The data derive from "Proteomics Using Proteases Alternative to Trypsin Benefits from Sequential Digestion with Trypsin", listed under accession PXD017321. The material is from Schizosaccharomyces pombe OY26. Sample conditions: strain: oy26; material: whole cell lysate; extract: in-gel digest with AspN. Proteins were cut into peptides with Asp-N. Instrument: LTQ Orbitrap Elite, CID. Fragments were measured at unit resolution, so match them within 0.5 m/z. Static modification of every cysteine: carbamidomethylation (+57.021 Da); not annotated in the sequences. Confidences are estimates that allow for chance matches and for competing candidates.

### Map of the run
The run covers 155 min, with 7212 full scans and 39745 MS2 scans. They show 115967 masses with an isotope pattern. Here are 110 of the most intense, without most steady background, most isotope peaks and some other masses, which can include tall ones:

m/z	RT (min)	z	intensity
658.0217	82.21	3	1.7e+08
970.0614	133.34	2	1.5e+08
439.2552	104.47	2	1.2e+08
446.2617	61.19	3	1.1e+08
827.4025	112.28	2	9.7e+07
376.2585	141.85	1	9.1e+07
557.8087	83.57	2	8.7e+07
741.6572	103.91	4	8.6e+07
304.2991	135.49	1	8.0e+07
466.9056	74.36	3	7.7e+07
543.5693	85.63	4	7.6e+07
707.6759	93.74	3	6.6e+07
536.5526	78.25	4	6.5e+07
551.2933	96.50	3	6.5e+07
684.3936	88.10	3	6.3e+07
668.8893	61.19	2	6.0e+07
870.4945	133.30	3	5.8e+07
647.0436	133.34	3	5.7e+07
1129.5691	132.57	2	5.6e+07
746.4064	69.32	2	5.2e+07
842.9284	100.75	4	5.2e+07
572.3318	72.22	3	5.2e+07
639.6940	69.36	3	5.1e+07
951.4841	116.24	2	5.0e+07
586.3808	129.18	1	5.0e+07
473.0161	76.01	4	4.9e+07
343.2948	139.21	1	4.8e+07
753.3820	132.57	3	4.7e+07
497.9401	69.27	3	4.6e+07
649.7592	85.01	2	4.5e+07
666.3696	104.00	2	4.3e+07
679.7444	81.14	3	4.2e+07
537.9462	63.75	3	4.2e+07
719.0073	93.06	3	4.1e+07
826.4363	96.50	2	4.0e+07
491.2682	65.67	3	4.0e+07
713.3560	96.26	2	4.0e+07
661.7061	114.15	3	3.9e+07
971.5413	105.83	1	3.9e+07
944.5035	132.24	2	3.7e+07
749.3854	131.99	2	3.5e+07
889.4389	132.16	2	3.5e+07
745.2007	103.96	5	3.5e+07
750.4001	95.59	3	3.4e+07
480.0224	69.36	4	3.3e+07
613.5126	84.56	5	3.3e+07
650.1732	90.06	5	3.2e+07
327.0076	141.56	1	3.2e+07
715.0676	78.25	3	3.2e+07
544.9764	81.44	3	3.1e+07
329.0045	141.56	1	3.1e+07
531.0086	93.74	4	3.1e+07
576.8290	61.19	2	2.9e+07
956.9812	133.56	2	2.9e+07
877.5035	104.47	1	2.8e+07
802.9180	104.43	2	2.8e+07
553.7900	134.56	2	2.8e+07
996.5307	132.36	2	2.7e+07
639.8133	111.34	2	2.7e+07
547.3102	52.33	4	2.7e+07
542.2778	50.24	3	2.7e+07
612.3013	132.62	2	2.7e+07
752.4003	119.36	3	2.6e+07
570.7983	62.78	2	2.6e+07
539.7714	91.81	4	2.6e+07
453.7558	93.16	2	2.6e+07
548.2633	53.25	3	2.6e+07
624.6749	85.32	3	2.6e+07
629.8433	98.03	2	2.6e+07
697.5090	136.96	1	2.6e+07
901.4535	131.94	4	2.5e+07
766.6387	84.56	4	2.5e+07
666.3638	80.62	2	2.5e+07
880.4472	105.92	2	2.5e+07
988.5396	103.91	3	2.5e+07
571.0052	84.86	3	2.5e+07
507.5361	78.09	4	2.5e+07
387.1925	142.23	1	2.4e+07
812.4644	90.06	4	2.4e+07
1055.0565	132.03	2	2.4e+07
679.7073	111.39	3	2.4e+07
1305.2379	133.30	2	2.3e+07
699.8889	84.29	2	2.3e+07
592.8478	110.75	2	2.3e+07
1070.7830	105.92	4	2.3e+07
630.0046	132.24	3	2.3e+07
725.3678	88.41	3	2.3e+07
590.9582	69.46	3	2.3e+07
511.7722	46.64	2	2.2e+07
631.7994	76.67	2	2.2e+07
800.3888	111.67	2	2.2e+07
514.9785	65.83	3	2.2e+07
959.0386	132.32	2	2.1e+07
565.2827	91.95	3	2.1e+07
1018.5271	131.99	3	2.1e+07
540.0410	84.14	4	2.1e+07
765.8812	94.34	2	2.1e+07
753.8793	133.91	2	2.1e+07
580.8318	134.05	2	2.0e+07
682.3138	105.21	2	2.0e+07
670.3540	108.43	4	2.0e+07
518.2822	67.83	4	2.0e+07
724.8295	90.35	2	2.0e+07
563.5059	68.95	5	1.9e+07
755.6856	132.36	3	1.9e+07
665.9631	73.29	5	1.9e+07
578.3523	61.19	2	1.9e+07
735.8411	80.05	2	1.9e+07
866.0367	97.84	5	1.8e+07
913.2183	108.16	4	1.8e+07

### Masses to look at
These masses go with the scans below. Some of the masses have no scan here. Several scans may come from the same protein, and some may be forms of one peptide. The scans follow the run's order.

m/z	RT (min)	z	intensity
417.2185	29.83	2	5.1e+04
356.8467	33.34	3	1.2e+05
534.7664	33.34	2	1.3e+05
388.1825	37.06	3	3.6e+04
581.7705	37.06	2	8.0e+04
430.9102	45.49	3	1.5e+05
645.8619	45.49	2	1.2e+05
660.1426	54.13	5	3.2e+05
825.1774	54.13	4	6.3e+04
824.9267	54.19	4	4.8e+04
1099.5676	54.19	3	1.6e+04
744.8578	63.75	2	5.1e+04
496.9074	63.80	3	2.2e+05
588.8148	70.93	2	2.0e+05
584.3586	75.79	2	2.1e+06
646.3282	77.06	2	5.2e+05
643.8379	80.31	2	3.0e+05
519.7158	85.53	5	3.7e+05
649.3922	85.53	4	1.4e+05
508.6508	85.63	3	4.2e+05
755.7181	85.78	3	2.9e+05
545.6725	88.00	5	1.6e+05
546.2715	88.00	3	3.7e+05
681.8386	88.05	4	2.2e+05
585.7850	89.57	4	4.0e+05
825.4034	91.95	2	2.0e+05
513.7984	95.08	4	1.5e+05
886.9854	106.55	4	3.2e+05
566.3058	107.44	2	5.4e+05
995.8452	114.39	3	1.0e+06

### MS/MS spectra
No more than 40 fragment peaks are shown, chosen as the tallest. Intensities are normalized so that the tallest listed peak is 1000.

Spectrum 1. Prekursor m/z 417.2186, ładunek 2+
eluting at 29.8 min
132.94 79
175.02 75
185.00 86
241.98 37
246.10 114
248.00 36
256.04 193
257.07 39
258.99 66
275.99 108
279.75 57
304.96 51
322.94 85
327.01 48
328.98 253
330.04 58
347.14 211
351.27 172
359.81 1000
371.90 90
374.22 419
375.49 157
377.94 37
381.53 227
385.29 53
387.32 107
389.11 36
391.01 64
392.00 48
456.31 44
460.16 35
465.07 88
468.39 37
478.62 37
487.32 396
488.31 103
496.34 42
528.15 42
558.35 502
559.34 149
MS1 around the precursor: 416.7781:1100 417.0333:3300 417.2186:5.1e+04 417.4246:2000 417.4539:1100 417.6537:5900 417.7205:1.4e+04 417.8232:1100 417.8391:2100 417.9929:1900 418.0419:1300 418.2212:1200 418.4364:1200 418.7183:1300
Annotated peaks:
y1: 175.02
y2: 246.10
y3: 374.22
y4: 487.32
y5: 558.35
y5++: 279.75
y6++: 359.81
b2: 275.99
b3: 347.14
b4: 460.16
b3-H2O: 328.98
a2: 248.00
y4 isotope: 488.31
y5 isotope: 559.34
Best match: DCAIKAR 0.99

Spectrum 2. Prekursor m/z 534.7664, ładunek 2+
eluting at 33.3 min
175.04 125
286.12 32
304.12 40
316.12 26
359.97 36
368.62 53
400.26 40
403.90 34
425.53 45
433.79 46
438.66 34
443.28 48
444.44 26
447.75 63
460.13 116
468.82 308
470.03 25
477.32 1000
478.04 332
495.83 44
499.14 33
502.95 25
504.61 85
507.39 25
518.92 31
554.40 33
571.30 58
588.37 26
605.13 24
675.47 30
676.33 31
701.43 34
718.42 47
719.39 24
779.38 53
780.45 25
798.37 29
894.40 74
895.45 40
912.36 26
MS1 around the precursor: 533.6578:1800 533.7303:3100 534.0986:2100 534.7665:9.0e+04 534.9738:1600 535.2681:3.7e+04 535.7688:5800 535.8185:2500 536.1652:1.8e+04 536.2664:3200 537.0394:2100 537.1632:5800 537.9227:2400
Annotated peaks:
y2: 304.12
y3: 460.13
y4: 588.37
y6++: 433.79
y7++: 477.32
b7: 894.40
y3-NH3: 443.28
y4-NH3: 571.30
y5-NH3: 718.42
b3-H2O: 316.12
y1 or a2: 175.04
y5-NH3 isotope: 719.39
b7 isotope: 895.45
Best match: DSMFKRER 0.99

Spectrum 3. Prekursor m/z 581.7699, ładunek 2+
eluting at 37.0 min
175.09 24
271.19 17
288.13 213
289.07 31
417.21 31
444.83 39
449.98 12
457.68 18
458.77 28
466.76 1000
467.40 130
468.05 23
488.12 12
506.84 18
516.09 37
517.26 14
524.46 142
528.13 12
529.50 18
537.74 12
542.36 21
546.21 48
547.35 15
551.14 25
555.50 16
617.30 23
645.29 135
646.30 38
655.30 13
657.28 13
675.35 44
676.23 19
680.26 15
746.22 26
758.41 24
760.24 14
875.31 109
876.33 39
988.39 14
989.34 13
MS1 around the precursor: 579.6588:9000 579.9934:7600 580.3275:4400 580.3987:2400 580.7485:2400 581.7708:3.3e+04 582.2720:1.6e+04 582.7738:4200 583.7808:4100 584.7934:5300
Annotated peaks:
y1: 175.09
y2: 288.13
y3: 417.21
y4: 546.21
y5: 675.35
y7++: 466.76
y8++: 524.46
b5: 617.30
b6: 746.22
b7: 875.31
b8: 988.39
y4 isotope: 547.35
y5 isotope: 676.23
b7 isotope: 876.33
Best match: DDTREEELR 0.99

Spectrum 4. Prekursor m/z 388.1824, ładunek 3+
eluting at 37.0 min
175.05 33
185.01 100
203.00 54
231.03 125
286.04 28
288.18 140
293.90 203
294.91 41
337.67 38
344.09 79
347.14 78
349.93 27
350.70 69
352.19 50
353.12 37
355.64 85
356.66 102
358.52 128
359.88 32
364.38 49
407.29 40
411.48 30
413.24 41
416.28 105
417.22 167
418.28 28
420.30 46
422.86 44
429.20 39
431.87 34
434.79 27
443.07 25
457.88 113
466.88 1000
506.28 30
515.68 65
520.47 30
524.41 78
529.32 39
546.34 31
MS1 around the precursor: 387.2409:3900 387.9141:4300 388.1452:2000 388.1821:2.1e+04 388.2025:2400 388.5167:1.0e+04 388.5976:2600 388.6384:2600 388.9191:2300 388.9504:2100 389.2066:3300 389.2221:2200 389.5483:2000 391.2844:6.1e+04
Same neutral mass as scan 3, in a different charge state and at about the same time. The peaks in common include scan 3's y1, y2, y3, y4 and y7++.
Annotated peaks:
y1: 175.05
y2: 288.18
y3: 417.22
y4: 546.34
y6++: 416.28
y7++: 466.88
b2: 231.03
y7-H2O++: 457.88
a2: 203.00
y3 isotope: 418.28
Best match: DDTREEELR 0.99

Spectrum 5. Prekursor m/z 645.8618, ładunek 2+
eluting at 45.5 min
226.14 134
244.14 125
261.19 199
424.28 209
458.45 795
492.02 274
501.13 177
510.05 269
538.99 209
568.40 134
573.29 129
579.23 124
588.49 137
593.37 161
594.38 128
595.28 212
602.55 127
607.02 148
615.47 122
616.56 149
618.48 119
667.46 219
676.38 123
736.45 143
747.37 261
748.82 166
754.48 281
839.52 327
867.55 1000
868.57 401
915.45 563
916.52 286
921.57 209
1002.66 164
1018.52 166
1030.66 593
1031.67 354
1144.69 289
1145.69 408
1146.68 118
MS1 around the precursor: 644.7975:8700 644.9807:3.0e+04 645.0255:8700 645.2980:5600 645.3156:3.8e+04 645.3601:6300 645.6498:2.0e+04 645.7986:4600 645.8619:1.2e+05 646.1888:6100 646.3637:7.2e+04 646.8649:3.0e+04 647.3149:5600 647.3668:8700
Annotated peaks:
y2: 261.19
y3: 424.28
y8: 921.57
b6: 568.40
b7: 667.46
b8: 754.48
b9: 867.55
b10: 1030.66
b11: 1144.69
y2-NH3: 244.14
b8-H2O: 736.45
a10: 1002.66
b9 isotope: 868.57
b10 isotope: 1031.67
Best match: AAARPTVSIYNK 0.99

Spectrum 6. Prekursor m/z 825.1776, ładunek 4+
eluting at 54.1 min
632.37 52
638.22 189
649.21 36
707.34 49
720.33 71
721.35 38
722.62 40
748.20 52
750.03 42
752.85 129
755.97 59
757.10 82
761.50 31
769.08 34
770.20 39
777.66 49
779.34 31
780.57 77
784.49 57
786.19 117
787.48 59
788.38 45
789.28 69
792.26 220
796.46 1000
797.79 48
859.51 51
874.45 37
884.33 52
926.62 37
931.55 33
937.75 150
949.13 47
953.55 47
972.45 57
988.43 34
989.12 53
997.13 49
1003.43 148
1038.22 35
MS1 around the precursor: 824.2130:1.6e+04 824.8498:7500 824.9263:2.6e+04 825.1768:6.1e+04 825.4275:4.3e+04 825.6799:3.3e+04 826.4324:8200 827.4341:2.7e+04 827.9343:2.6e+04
Annotated peaks:
y7: 649.21
y8: 720.33
y18+++: 638.22
b17++ or y15++: 786.19
y8 isotope: 721.35
Best match: DASPVSSRASGALGEKGRYIAPHLRAGSGRESG isolated at M+1 0.90

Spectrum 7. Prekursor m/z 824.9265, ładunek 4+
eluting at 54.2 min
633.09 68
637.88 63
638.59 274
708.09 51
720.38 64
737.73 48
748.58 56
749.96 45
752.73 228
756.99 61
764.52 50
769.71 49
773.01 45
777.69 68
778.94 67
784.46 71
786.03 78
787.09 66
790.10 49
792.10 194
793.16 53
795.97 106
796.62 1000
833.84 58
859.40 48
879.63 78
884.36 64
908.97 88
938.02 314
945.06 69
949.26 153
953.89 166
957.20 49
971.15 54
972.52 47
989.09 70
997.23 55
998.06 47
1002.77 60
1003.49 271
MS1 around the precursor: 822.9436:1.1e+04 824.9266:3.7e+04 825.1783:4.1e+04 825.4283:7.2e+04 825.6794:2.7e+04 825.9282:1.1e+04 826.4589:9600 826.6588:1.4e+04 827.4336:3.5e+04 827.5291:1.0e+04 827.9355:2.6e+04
Annotated peaks:
y8: 720.38
Best match: DASPVSSRASGALGEKGRYIAPHLRAGSGRESG 0.85

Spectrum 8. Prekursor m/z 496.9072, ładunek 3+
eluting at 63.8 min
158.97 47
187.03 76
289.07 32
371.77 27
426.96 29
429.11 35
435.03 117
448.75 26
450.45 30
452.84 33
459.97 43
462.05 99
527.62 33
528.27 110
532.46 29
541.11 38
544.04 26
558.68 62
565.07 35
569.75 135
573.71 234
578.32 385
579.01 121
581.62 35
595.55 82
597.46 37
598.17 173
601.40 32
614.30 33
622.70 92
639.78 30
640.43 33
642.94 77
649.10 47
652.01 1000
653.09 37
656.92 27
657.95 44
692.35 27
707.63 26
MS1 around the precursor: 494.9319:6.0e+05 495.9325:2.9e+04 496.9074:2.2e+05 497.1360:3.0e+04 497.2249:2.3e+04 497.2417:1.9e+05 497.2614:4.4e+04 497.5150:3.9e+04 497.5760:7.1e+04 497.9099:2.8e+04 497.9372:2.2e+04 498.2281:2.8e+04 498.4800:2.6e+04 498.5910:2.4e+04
Annotated peaks:
y8++: 448.75
y11++: 578.32
y12++: 652.01
b2: 187.03
b12++: 657.95
y6-H2O: 692.35
b4 or y12+++: 435.03
y11-NH3++ or y11-H2O++: 569.75
Best match: DAFTSAGERHIEVG 0.90

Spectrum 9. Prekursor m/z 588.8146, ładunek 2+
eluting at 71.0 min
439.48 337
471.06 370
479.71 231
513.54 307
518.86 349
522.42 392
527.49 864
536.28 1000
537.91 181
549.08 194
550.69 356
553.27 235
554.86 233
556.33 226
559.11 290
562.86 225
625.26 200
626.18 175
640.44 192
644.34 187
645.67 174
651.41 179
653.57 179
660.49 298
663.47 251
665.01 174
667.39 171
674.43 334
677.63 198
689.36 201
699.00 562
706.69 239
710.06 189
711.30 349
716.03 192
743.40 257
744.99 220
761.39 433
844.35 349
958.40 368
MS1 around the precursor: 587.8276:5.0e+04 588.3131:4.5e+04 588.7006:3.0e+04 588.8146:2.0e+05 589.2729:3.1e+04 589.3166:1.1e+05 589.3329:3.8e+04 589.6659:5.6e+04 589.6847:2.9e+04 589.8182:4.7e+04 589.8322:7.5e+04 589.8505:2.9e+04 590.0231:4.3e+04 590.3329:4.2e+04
Annotated peaks:
y6: 689.36
b6: 644.34
b7: 743.40
b8: 844.35
b9: 958.40
b10++: 536.28
Best match: DSATLRVTNLS 0.99

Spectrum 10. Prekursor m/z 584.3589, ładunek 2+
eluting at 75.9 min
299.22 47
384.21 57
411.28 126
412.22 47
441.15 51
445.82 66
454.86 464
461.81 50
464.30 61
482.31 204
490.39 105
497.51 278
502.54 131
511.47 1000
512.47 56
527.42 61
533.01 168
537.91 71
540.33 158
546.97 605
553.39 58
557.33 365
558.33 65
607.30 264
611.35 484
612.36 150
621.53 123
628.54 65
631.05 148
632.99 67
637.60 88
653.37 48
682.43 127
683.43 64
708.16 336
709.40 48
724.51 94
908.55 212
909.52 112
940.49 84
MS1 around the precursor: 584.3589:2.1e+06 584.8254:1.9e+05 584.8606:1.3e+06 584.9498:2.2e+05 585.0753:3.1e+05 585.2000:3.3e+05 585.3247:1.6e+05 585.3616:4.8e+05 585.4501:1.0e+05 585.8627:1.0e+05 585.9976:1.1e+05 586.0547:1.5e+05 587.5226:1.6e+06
Annotated peaks:
y6: 557.33
y10: 940.49
b3: 299.22
b5: 540.33
b6: 611.35
b9: 908.55
b9++: 454.86
b10++: 511.47
b11++: 546.97
y10-H2O++: 461.81
y6 isotope: 558.33
b6 isotope: 612.36
b9 isotope: 909.52
Best match: VQAKIAPSLLAG 0.99

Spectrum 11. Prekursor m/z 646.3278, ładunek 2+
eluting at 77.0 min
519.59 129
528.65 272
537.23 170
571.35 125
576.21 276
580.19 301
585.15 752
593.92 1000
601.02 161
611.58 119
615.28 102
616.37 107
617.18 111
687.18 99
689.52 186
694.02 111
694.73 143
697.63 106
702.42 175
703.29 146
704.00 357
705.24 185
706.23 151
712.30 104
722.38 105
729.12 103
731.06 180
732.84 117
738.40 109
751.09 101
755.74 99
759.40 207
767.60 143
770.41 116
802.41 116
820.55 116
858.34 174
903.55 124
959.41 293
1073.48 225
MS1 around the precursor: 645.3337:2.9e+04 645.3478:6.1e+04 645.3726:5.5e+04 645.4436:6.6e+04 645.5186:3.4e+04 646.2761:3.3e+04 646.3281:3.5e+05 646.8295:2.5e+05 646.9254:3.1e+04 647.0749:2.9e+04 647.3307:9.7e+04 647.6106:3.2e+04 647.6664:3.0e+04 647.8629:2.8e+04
Compared with scan 9, this peptide measures about 115.03 Da heavier. Recurring here: that scan's y6. Shifted by that mass, divided by the ion's charge: that scan's b6 to 759.40 (b7 here), b7 to 858.34 (b8 here), b8 to 959.41 (b9 here), b9 to 1073.48 (b10 here), b10++ to 593.92 (b11++ here).
Annotated peaks:
y6: 689.52
y7: 802.41
y8: 903.55
b7: 759.40
b8: 858.34
b9: 959.41
b10: 1073.48
b11++: 593.92
b6-H2O: 585.15
Best match: DDSATLRVTNLS 0.99

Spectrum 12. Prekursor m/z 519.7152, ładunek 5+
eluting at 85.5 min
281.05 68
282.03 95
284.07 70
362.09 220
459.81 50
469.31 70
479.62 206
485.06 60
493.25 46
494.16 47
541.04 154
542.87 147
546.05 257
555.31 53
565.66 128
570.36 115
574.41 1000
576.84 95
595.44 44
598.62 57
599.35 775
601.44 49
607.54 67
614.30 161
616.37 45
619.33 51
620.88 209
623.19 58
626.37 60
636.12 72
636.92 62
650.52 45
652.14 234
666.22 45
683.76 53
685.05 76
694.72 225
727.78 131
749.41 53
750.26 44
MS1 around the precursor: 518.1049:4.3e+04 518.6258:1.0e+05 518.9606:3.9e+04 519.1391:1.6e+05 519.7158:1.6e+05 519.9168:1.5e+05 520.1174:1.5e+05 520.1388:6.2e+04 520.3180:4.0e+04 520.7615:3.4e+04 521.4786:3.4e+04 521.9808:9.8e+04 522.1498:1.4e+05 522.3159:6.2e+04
Annotated peaks:
y12++: 685.05
y13++: 749.41
y18+++: 694.72
y19+++: 727.78
b3-H2O: 284.07
Best match: DSVLVKIITKEGVETRIIPLKKD 0.90

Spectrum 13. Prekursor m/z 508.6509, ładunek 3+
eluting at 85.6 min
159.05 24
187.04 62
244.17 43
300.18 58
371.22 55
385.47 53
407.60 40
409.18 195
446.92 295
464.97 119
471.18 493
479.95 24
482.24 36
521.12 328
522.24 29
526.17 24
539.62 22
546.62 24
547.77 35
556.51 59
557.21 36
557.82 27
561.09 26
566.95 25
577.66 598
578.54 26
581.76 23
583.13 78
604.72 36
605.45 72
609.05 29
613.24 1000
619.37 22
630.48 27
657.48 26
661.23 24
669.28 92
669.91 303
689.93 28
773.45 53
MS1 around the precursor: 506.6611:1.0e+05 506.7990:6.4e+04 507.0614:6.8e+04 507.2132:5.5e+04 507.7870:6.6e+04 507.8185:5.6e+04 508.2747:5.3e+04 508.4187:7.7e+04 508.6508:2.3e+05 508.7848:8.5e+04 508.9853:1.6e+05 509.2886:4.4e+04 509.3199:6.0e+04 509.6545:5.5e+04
Annotated peaks:
y5: 657.48
y7++: 471.18
y8++: 521.12
y9++: 577.66
y10++: 613.24
y10+++: 409.18
y11++: 669.91
y11+++: 446.92
b2: 187.04
b3: 300.18
b4: 371.22
a2: 159.05
b12+++ or y12-NH3+++: 464.97
Best match: DALALVKRIQQRI 0.99

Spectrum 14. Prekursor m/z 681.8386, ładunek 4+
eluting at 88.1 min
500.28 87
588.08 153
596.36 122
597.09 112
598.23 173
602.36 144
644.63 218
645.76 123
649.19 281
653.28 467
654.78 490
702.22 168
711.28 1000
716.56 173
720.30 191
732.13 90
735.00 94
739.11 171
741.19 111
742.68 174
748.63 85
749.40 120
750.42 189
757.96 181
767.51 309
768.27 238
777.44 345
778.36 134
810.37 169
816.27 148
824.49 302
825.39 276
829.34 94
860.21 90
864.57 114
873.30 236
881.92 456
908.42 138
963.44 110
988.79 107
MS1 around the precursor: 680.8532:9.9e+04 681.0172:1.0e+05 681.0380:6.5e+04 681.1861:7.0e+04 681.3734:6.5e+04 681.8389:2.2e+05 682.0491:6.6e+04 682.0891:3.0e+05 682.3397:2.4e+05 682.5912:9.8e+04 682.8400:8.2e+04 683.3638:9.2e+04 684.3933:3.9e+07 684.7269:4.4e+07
Annotated peaks:
y5: 602.36
y6: 749.40
y11++: 711.28
y12++: 767.51
y13++: 824.49
y14++: 881.92
b4: 500.28
b6: 720.30
b7: 777.44
b8: 963.44
b10++: 596.36
b11++: 653.28
b16++: 988.79
b7 isotope: 778.36
Best match: DRLDGYGWNNLILRCEFSKPRD 0.99

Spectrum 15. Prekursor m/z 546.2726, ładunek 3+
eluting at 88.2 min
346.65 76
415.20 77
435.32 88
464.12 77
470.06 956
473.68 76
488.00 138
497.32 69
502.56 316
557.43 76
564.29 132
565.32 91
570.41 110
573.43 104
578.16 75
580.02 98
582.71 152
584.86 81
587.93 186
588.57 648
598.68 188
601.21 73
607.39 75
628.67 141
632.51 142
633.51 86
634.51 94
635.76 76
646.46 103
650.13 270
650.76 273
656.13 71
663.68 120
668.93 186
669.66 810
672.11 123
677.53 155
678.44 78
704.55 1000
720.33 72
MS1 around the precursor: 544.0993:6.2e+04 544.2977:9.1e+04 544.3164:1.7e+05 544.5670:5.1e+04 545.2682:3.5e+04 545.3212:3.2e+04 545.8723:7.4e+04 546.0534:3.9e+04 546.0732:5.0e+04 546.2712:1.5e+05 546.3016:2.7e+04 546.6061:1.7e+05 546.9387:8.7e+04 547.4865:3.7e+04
Annotated peaks:
y3: 435.32
y4: 564.29
y5: 677.53
y10++: 598.68
y11++: 656.13
y12++: 704.55
y12+++: 470.06
b8++: 415.20
y5 isotope: 678.44
Best match: DNPDGTKTMIEFRI 0.95

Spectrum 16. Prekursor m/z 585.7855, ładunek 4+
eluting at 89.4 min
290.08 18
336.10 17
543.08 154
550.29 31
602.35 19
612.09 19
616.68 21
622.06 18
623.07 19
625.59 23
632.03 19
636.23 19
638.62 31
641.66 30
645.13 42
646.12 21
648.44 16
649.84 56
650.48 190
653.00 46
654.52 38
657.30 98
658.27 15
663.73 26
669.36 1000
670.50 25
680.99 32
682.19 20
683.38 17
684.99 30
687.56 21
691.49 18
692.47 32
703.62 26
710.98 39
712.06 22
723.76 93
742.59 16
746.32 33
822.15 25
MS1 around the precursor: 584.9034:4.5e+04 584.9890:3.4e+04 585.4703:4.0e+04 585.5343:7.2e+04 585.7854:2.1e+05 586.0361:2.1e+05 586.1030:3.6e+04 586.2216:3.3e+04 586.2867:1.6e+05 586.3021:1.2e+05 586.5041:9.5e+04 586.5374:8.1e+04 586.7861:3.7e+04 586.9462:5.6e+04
Annotated peaks:
y10++: 654.52
y11++: 710.98
y15+++: 650.48
y16+++: 669.36
y17+++ or b12-NH3++: 723.76
Best match: DGYGWNNLILRCEFSKPRD 0.99

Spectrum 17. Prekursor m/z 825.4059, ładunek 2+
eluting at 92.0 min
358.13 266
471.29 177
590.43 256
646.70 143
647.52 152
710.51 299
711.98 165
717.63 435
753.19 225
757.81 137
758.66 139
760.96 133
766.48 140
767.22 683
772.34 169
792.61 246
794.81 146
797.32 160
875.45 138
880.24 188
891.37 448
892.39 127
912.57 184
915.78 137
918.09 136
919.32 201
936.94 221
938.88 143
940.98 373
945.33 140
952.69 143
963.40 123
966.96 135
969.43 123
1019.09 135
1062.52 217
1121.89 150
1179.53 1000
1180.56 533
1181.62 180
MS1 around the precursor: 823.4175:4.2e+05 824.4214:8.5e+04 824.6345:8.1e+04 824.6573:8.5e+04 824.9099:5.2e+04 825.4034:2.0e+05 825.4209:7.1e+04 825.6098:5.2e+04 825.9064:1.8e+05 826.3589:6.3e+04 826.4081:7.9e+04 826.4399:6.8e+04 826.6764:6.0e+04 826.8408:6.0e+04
Annotated peaks:
y11: 1179.53
y11++: 590.43
b3: 358.13
b4: 471.29
b8: 875.45
b13++: 717.63
y11 isotope: 1180.56
Best match: DIELPSGYRSEGEVV 0.90

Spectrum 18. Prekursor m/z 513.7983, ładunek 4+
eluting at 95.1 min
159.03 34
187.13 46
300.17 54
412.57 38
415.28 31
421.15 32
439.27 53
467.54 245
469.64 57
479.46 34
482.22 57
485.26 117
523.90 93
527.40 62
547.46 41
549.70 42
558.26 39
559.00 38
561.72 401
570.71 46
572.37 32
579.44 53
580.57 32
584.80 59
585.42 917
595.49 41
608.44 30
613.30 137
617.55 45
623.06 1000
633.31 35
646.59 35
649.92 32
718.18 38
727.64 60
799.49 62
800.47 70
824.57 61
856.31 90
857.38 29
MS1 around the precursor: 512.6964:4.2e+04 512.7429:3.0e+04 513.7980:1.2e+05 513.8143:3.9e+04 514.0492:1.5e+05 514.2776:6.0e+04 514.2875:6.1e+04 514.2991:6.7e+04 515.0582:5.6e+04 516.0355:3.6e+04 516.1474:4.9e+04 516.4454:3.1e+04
Compared with scan 13, this peptide measures about 528.23 Da heavier. Shared peaks include scan 13's b2 and b3. Moved by the same mass, divided by the ion's charge: that scan's y10+++ to 585.42 (y14+++ here), y11+++ to 623.06 (y15+++ here).
Annotated peaks:
y4: 547.46
y12+++: 523.90
y13+++: 561.72
y14+++: 585.42
y15+++: 623.06
b2: 187.13
b3: 300.17
y6-NH3: 799.49
a2: 159.03
Best match: DALALVKRIQQRIDLYH 0.90

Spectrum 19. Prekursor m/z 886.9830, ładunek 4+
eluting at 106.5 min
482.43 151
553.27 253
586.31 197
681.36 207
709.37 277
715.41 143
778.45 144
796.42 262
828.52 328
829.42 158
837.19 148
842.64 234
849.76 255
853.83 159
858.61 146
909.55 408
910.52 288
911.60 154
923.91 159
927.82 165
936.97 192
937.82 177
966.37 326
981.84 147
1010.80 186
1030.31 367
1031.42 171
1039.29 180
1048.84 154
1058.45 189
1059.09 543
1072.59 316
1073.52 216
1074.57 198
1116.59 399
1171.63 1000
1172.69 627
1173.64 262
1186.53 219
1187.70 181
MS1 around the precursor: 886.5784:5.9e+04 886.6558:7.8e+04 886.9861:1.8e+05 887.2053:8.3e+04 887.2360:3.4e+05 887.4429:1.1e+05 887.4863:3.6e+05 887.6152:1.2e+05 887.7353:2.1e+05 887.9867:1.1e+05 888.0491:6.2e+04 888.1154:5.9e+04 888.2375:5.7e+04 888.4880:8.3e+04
Annotated peaks:
y5: 553.27
y6: 681.36
y7: 828.52
y9: 1074.57
y10: 1171.63
y10++: 586.31
y17++: 936.97
y19++: 1030.31
y20++: 1059.09
y21++: 1116.59
b7: 709.37
b8: 796.42
b10: 1072.59
b11: 1186.53
b13++: 715.41
b16++: 837.19
b18++: 923.91
b8-H2O or b15-H2O++: 778.45
b9 or y8-H2O: 909.55
b20++ or y29-H2O+++: 1039.29
y7 isotope: 829.42
b10 isotope: 1073.52
y10 isotope: 1172.69
Best match: (ac)-AAARPTVSIYNKDGSVSSETLALPFVFKAPIRP 0.99

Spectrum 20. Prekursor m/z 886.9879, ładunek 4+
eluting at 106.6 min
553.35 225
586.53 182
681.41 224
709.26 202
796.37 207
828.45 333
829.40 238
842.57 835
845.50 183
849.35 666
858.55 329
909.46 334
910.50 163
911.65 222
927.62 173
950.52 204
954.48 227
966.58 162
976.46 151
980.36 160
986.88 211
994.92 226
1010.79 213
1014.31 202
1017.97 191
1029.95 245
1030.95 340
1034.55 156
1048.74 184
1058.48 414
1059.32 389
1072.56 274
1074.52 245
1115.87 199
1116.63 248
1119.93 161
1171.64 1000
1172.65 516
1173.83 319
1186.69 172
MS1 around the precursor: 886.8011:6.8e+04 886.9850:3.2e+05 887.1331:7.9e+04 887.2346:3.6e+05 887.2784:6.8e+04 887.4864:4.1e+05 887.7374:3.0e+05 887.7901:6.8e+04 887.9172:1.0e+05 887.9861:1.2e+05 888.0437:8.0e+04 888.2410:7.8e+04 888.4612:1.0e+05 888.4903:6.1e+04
Same precursor as scan 19 and at about the same time. The peaks in common include that scan's b10, b11, y5, y6, y7, y9, y10 and y10++.
Annotated peaks:
y5: 553.35
y6: 681.41
y7: 828.45
y8: 927.62
y9: 1074.52
y10: 1171.64
y10++: 586.53
y20++: 1058.48
b7: 709.26
b8: 796.37
b9: 909.46
b10: 1072.56
b11: 1186.69
y19++ or b20-H2O++: 1029.95
y10 isotope: 1172.65
Best match: (ac)-AAARPTVSIYNKDGSVSSETLALPFVFKAPIRP 0.90

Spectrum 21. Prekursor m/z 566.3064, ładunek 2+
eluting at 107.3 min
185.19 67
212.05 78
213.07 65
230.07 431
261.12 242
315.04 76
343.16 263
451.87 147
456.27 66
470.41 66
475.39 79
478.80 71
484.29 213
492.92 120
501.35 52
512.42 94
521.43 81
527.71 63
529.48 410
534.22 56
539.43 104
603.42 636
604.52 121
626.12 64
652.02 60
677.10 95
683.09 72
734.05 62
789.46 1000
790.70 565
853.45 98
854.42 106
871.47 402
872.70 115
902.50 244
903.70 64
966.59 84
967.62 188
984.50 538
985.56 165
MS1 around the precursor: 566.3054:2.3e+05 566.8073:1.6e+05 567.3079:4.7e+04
Annotated peaks:
y2: 261.12
y4: 475.39
y5: 603.42
y6: 789.46
y7: 902.50
y7++: 451.87
b2: 230.07
b3: 343.16
b7: 871.47
b8: 984.50
b8++: 492.92
b2-H2O: 212.05
b7-H2O: 853.45
b7-NH3: 854.42
b8-H2O: 966.59
b8-NH3: 967.62
a3: 315.04
y5 isotope: 604.52
y7 isotope: 903.70
b8 isotope: 985.56
Best match: DNLWKTILE 0.99

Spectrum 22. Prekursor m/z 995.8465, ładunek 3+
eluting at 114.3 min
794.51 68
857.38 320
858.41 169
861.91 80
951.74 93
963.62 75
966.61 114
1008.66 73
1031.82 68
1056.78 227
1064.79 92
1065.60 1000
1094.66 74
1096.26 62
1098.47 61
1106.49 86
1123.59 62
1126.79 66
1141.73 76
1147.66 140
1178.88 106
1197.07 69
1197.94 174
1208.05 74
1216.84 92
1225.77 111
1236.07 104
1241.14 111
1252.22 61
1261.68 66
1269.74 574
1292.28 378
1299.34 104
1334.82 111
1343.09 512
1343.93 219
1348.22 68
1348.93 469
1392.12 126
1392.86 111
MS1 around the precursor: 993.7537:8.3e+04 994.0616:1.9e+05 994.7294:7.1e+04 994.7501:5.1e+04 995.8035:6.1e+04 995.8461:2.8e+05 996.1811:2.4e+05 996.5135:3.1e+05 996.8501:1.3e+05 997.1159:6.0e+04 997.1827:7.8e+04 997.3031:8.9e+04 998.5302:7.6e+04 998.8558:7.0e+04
Annotated peaks:
y8: 857.38
y18++: 1031.82
y19++: 1096.26
y21++: 1197.07
y22++: 1241.14
y24++: 1343.09
b11: 1094.66
b18++: 1008.66
b24++: 1348.22
b25++ or y25++: 1392.12
y8 isotope: 858.41
Best match: DSVFGSTTEVAQLKKNYFLPENIISNA 0.90

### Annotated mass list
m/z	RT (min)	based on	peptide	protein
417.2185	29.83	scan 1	DCAIKAR	tif35
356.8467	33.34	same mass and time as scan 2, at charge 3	DSMFKRER	tif35
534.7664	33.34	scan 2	DSMFKRER	tif35
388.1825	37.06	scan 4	DDTREEELR	tif35
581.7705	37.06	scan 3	DDTREEELR	tif35
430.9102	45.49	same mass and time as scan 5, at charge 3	AAARPTVSIYNK	rpl401
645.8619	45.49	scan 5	AAARPTVSIYNK	rpl401
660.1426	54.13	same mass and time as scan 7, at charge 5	DASPVSSRASGALGEKGRYIAPHLRAGSGRESG	tif35
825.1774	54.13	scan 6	DASPVSSRASGALGEKGRYIAPHLRAGSGRESG isolated at M+1	tif35
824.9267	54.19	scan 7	DASPVSSRASGALGEKGRYIAPHLRAGSGRESG	tif35
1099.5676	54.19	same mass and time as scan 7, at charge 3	DASPVSSRASGALGEKGRYIAPHLRAGSGRESG	tif35
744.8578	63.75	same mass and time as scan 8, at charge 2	DAFTSAGERHIEVG	pam1
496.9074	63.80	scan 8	DAFTSAGERHIEVG	pam1
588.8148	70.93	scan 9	DSATLRVTNLS	tif35
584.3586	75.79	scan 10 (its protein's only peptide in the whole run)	VQAKIAPSLLAG	SPAC31G5.05c (rests on one peptide)
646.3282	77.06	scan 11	DDSATLRVTNLS	tif35
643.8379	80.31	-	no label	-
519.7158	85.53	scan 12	DSVLVKIITKEGVETRIIPLKKD	pam1
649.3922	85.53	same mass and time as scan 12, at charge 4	DSVLVKIITKEGVETRIIPLKKD	pam1
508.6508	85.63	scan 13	DALALVKRIQQRI	pam1
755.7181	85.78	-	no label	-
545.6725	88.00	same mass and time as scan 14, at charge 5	DRLDGYGWNNLILRCEFSKPRD	tif35
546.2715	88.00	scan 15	DNPDGTKTMIEFRI	tif35
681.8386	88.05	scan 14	DRLDGYGWNNLILRCEFSKPRD	tif35
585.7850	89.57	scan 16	DGYGWNNLILRCEFSKPRD	tif35
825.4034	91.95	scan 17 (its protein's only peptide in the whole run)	DIELPSGYRSEGEVV	gdp1 (rests on one peptide)
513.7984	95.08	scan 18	DALALVKRIQQRIDLYH	pam1
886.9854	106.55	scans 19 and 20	(ac)-AAARPTVSIYNKDGSVSSETLALPFVFKAPIRP	rpl401
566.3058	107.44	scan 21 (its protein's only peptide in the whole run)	DNLWKTILE	tma20 (rests on one peptide)
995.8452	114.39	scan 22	DSVFGSTTEVAQLKKNYFLPENIISNA	rpl401

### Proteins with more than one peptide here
- Scans 1, 2, 3, 4, 6, 7, 9, 11, 14, 15 and 16: 9 peptides of Eukaryotic translation initiation factor 3 subunit G (tif35, P78795). These scans cover residues 26-39, 158-219 and 254-282 of its 282 residues.
- Scans 5, 19, 20 and 22: 3 peptides of Large ribosomal subunit protein uL4B (rpl401, Q9P784). These scans cover residues 2-34 and 261-287 of its 363 residues.
- Scans 8, 12, 13 and 18: 4 peptides of Probable proteasome subunit beta type-6 (pam1, Q9UQY2). These scans cover residues 64-80 and 189-225 of its 225 residues.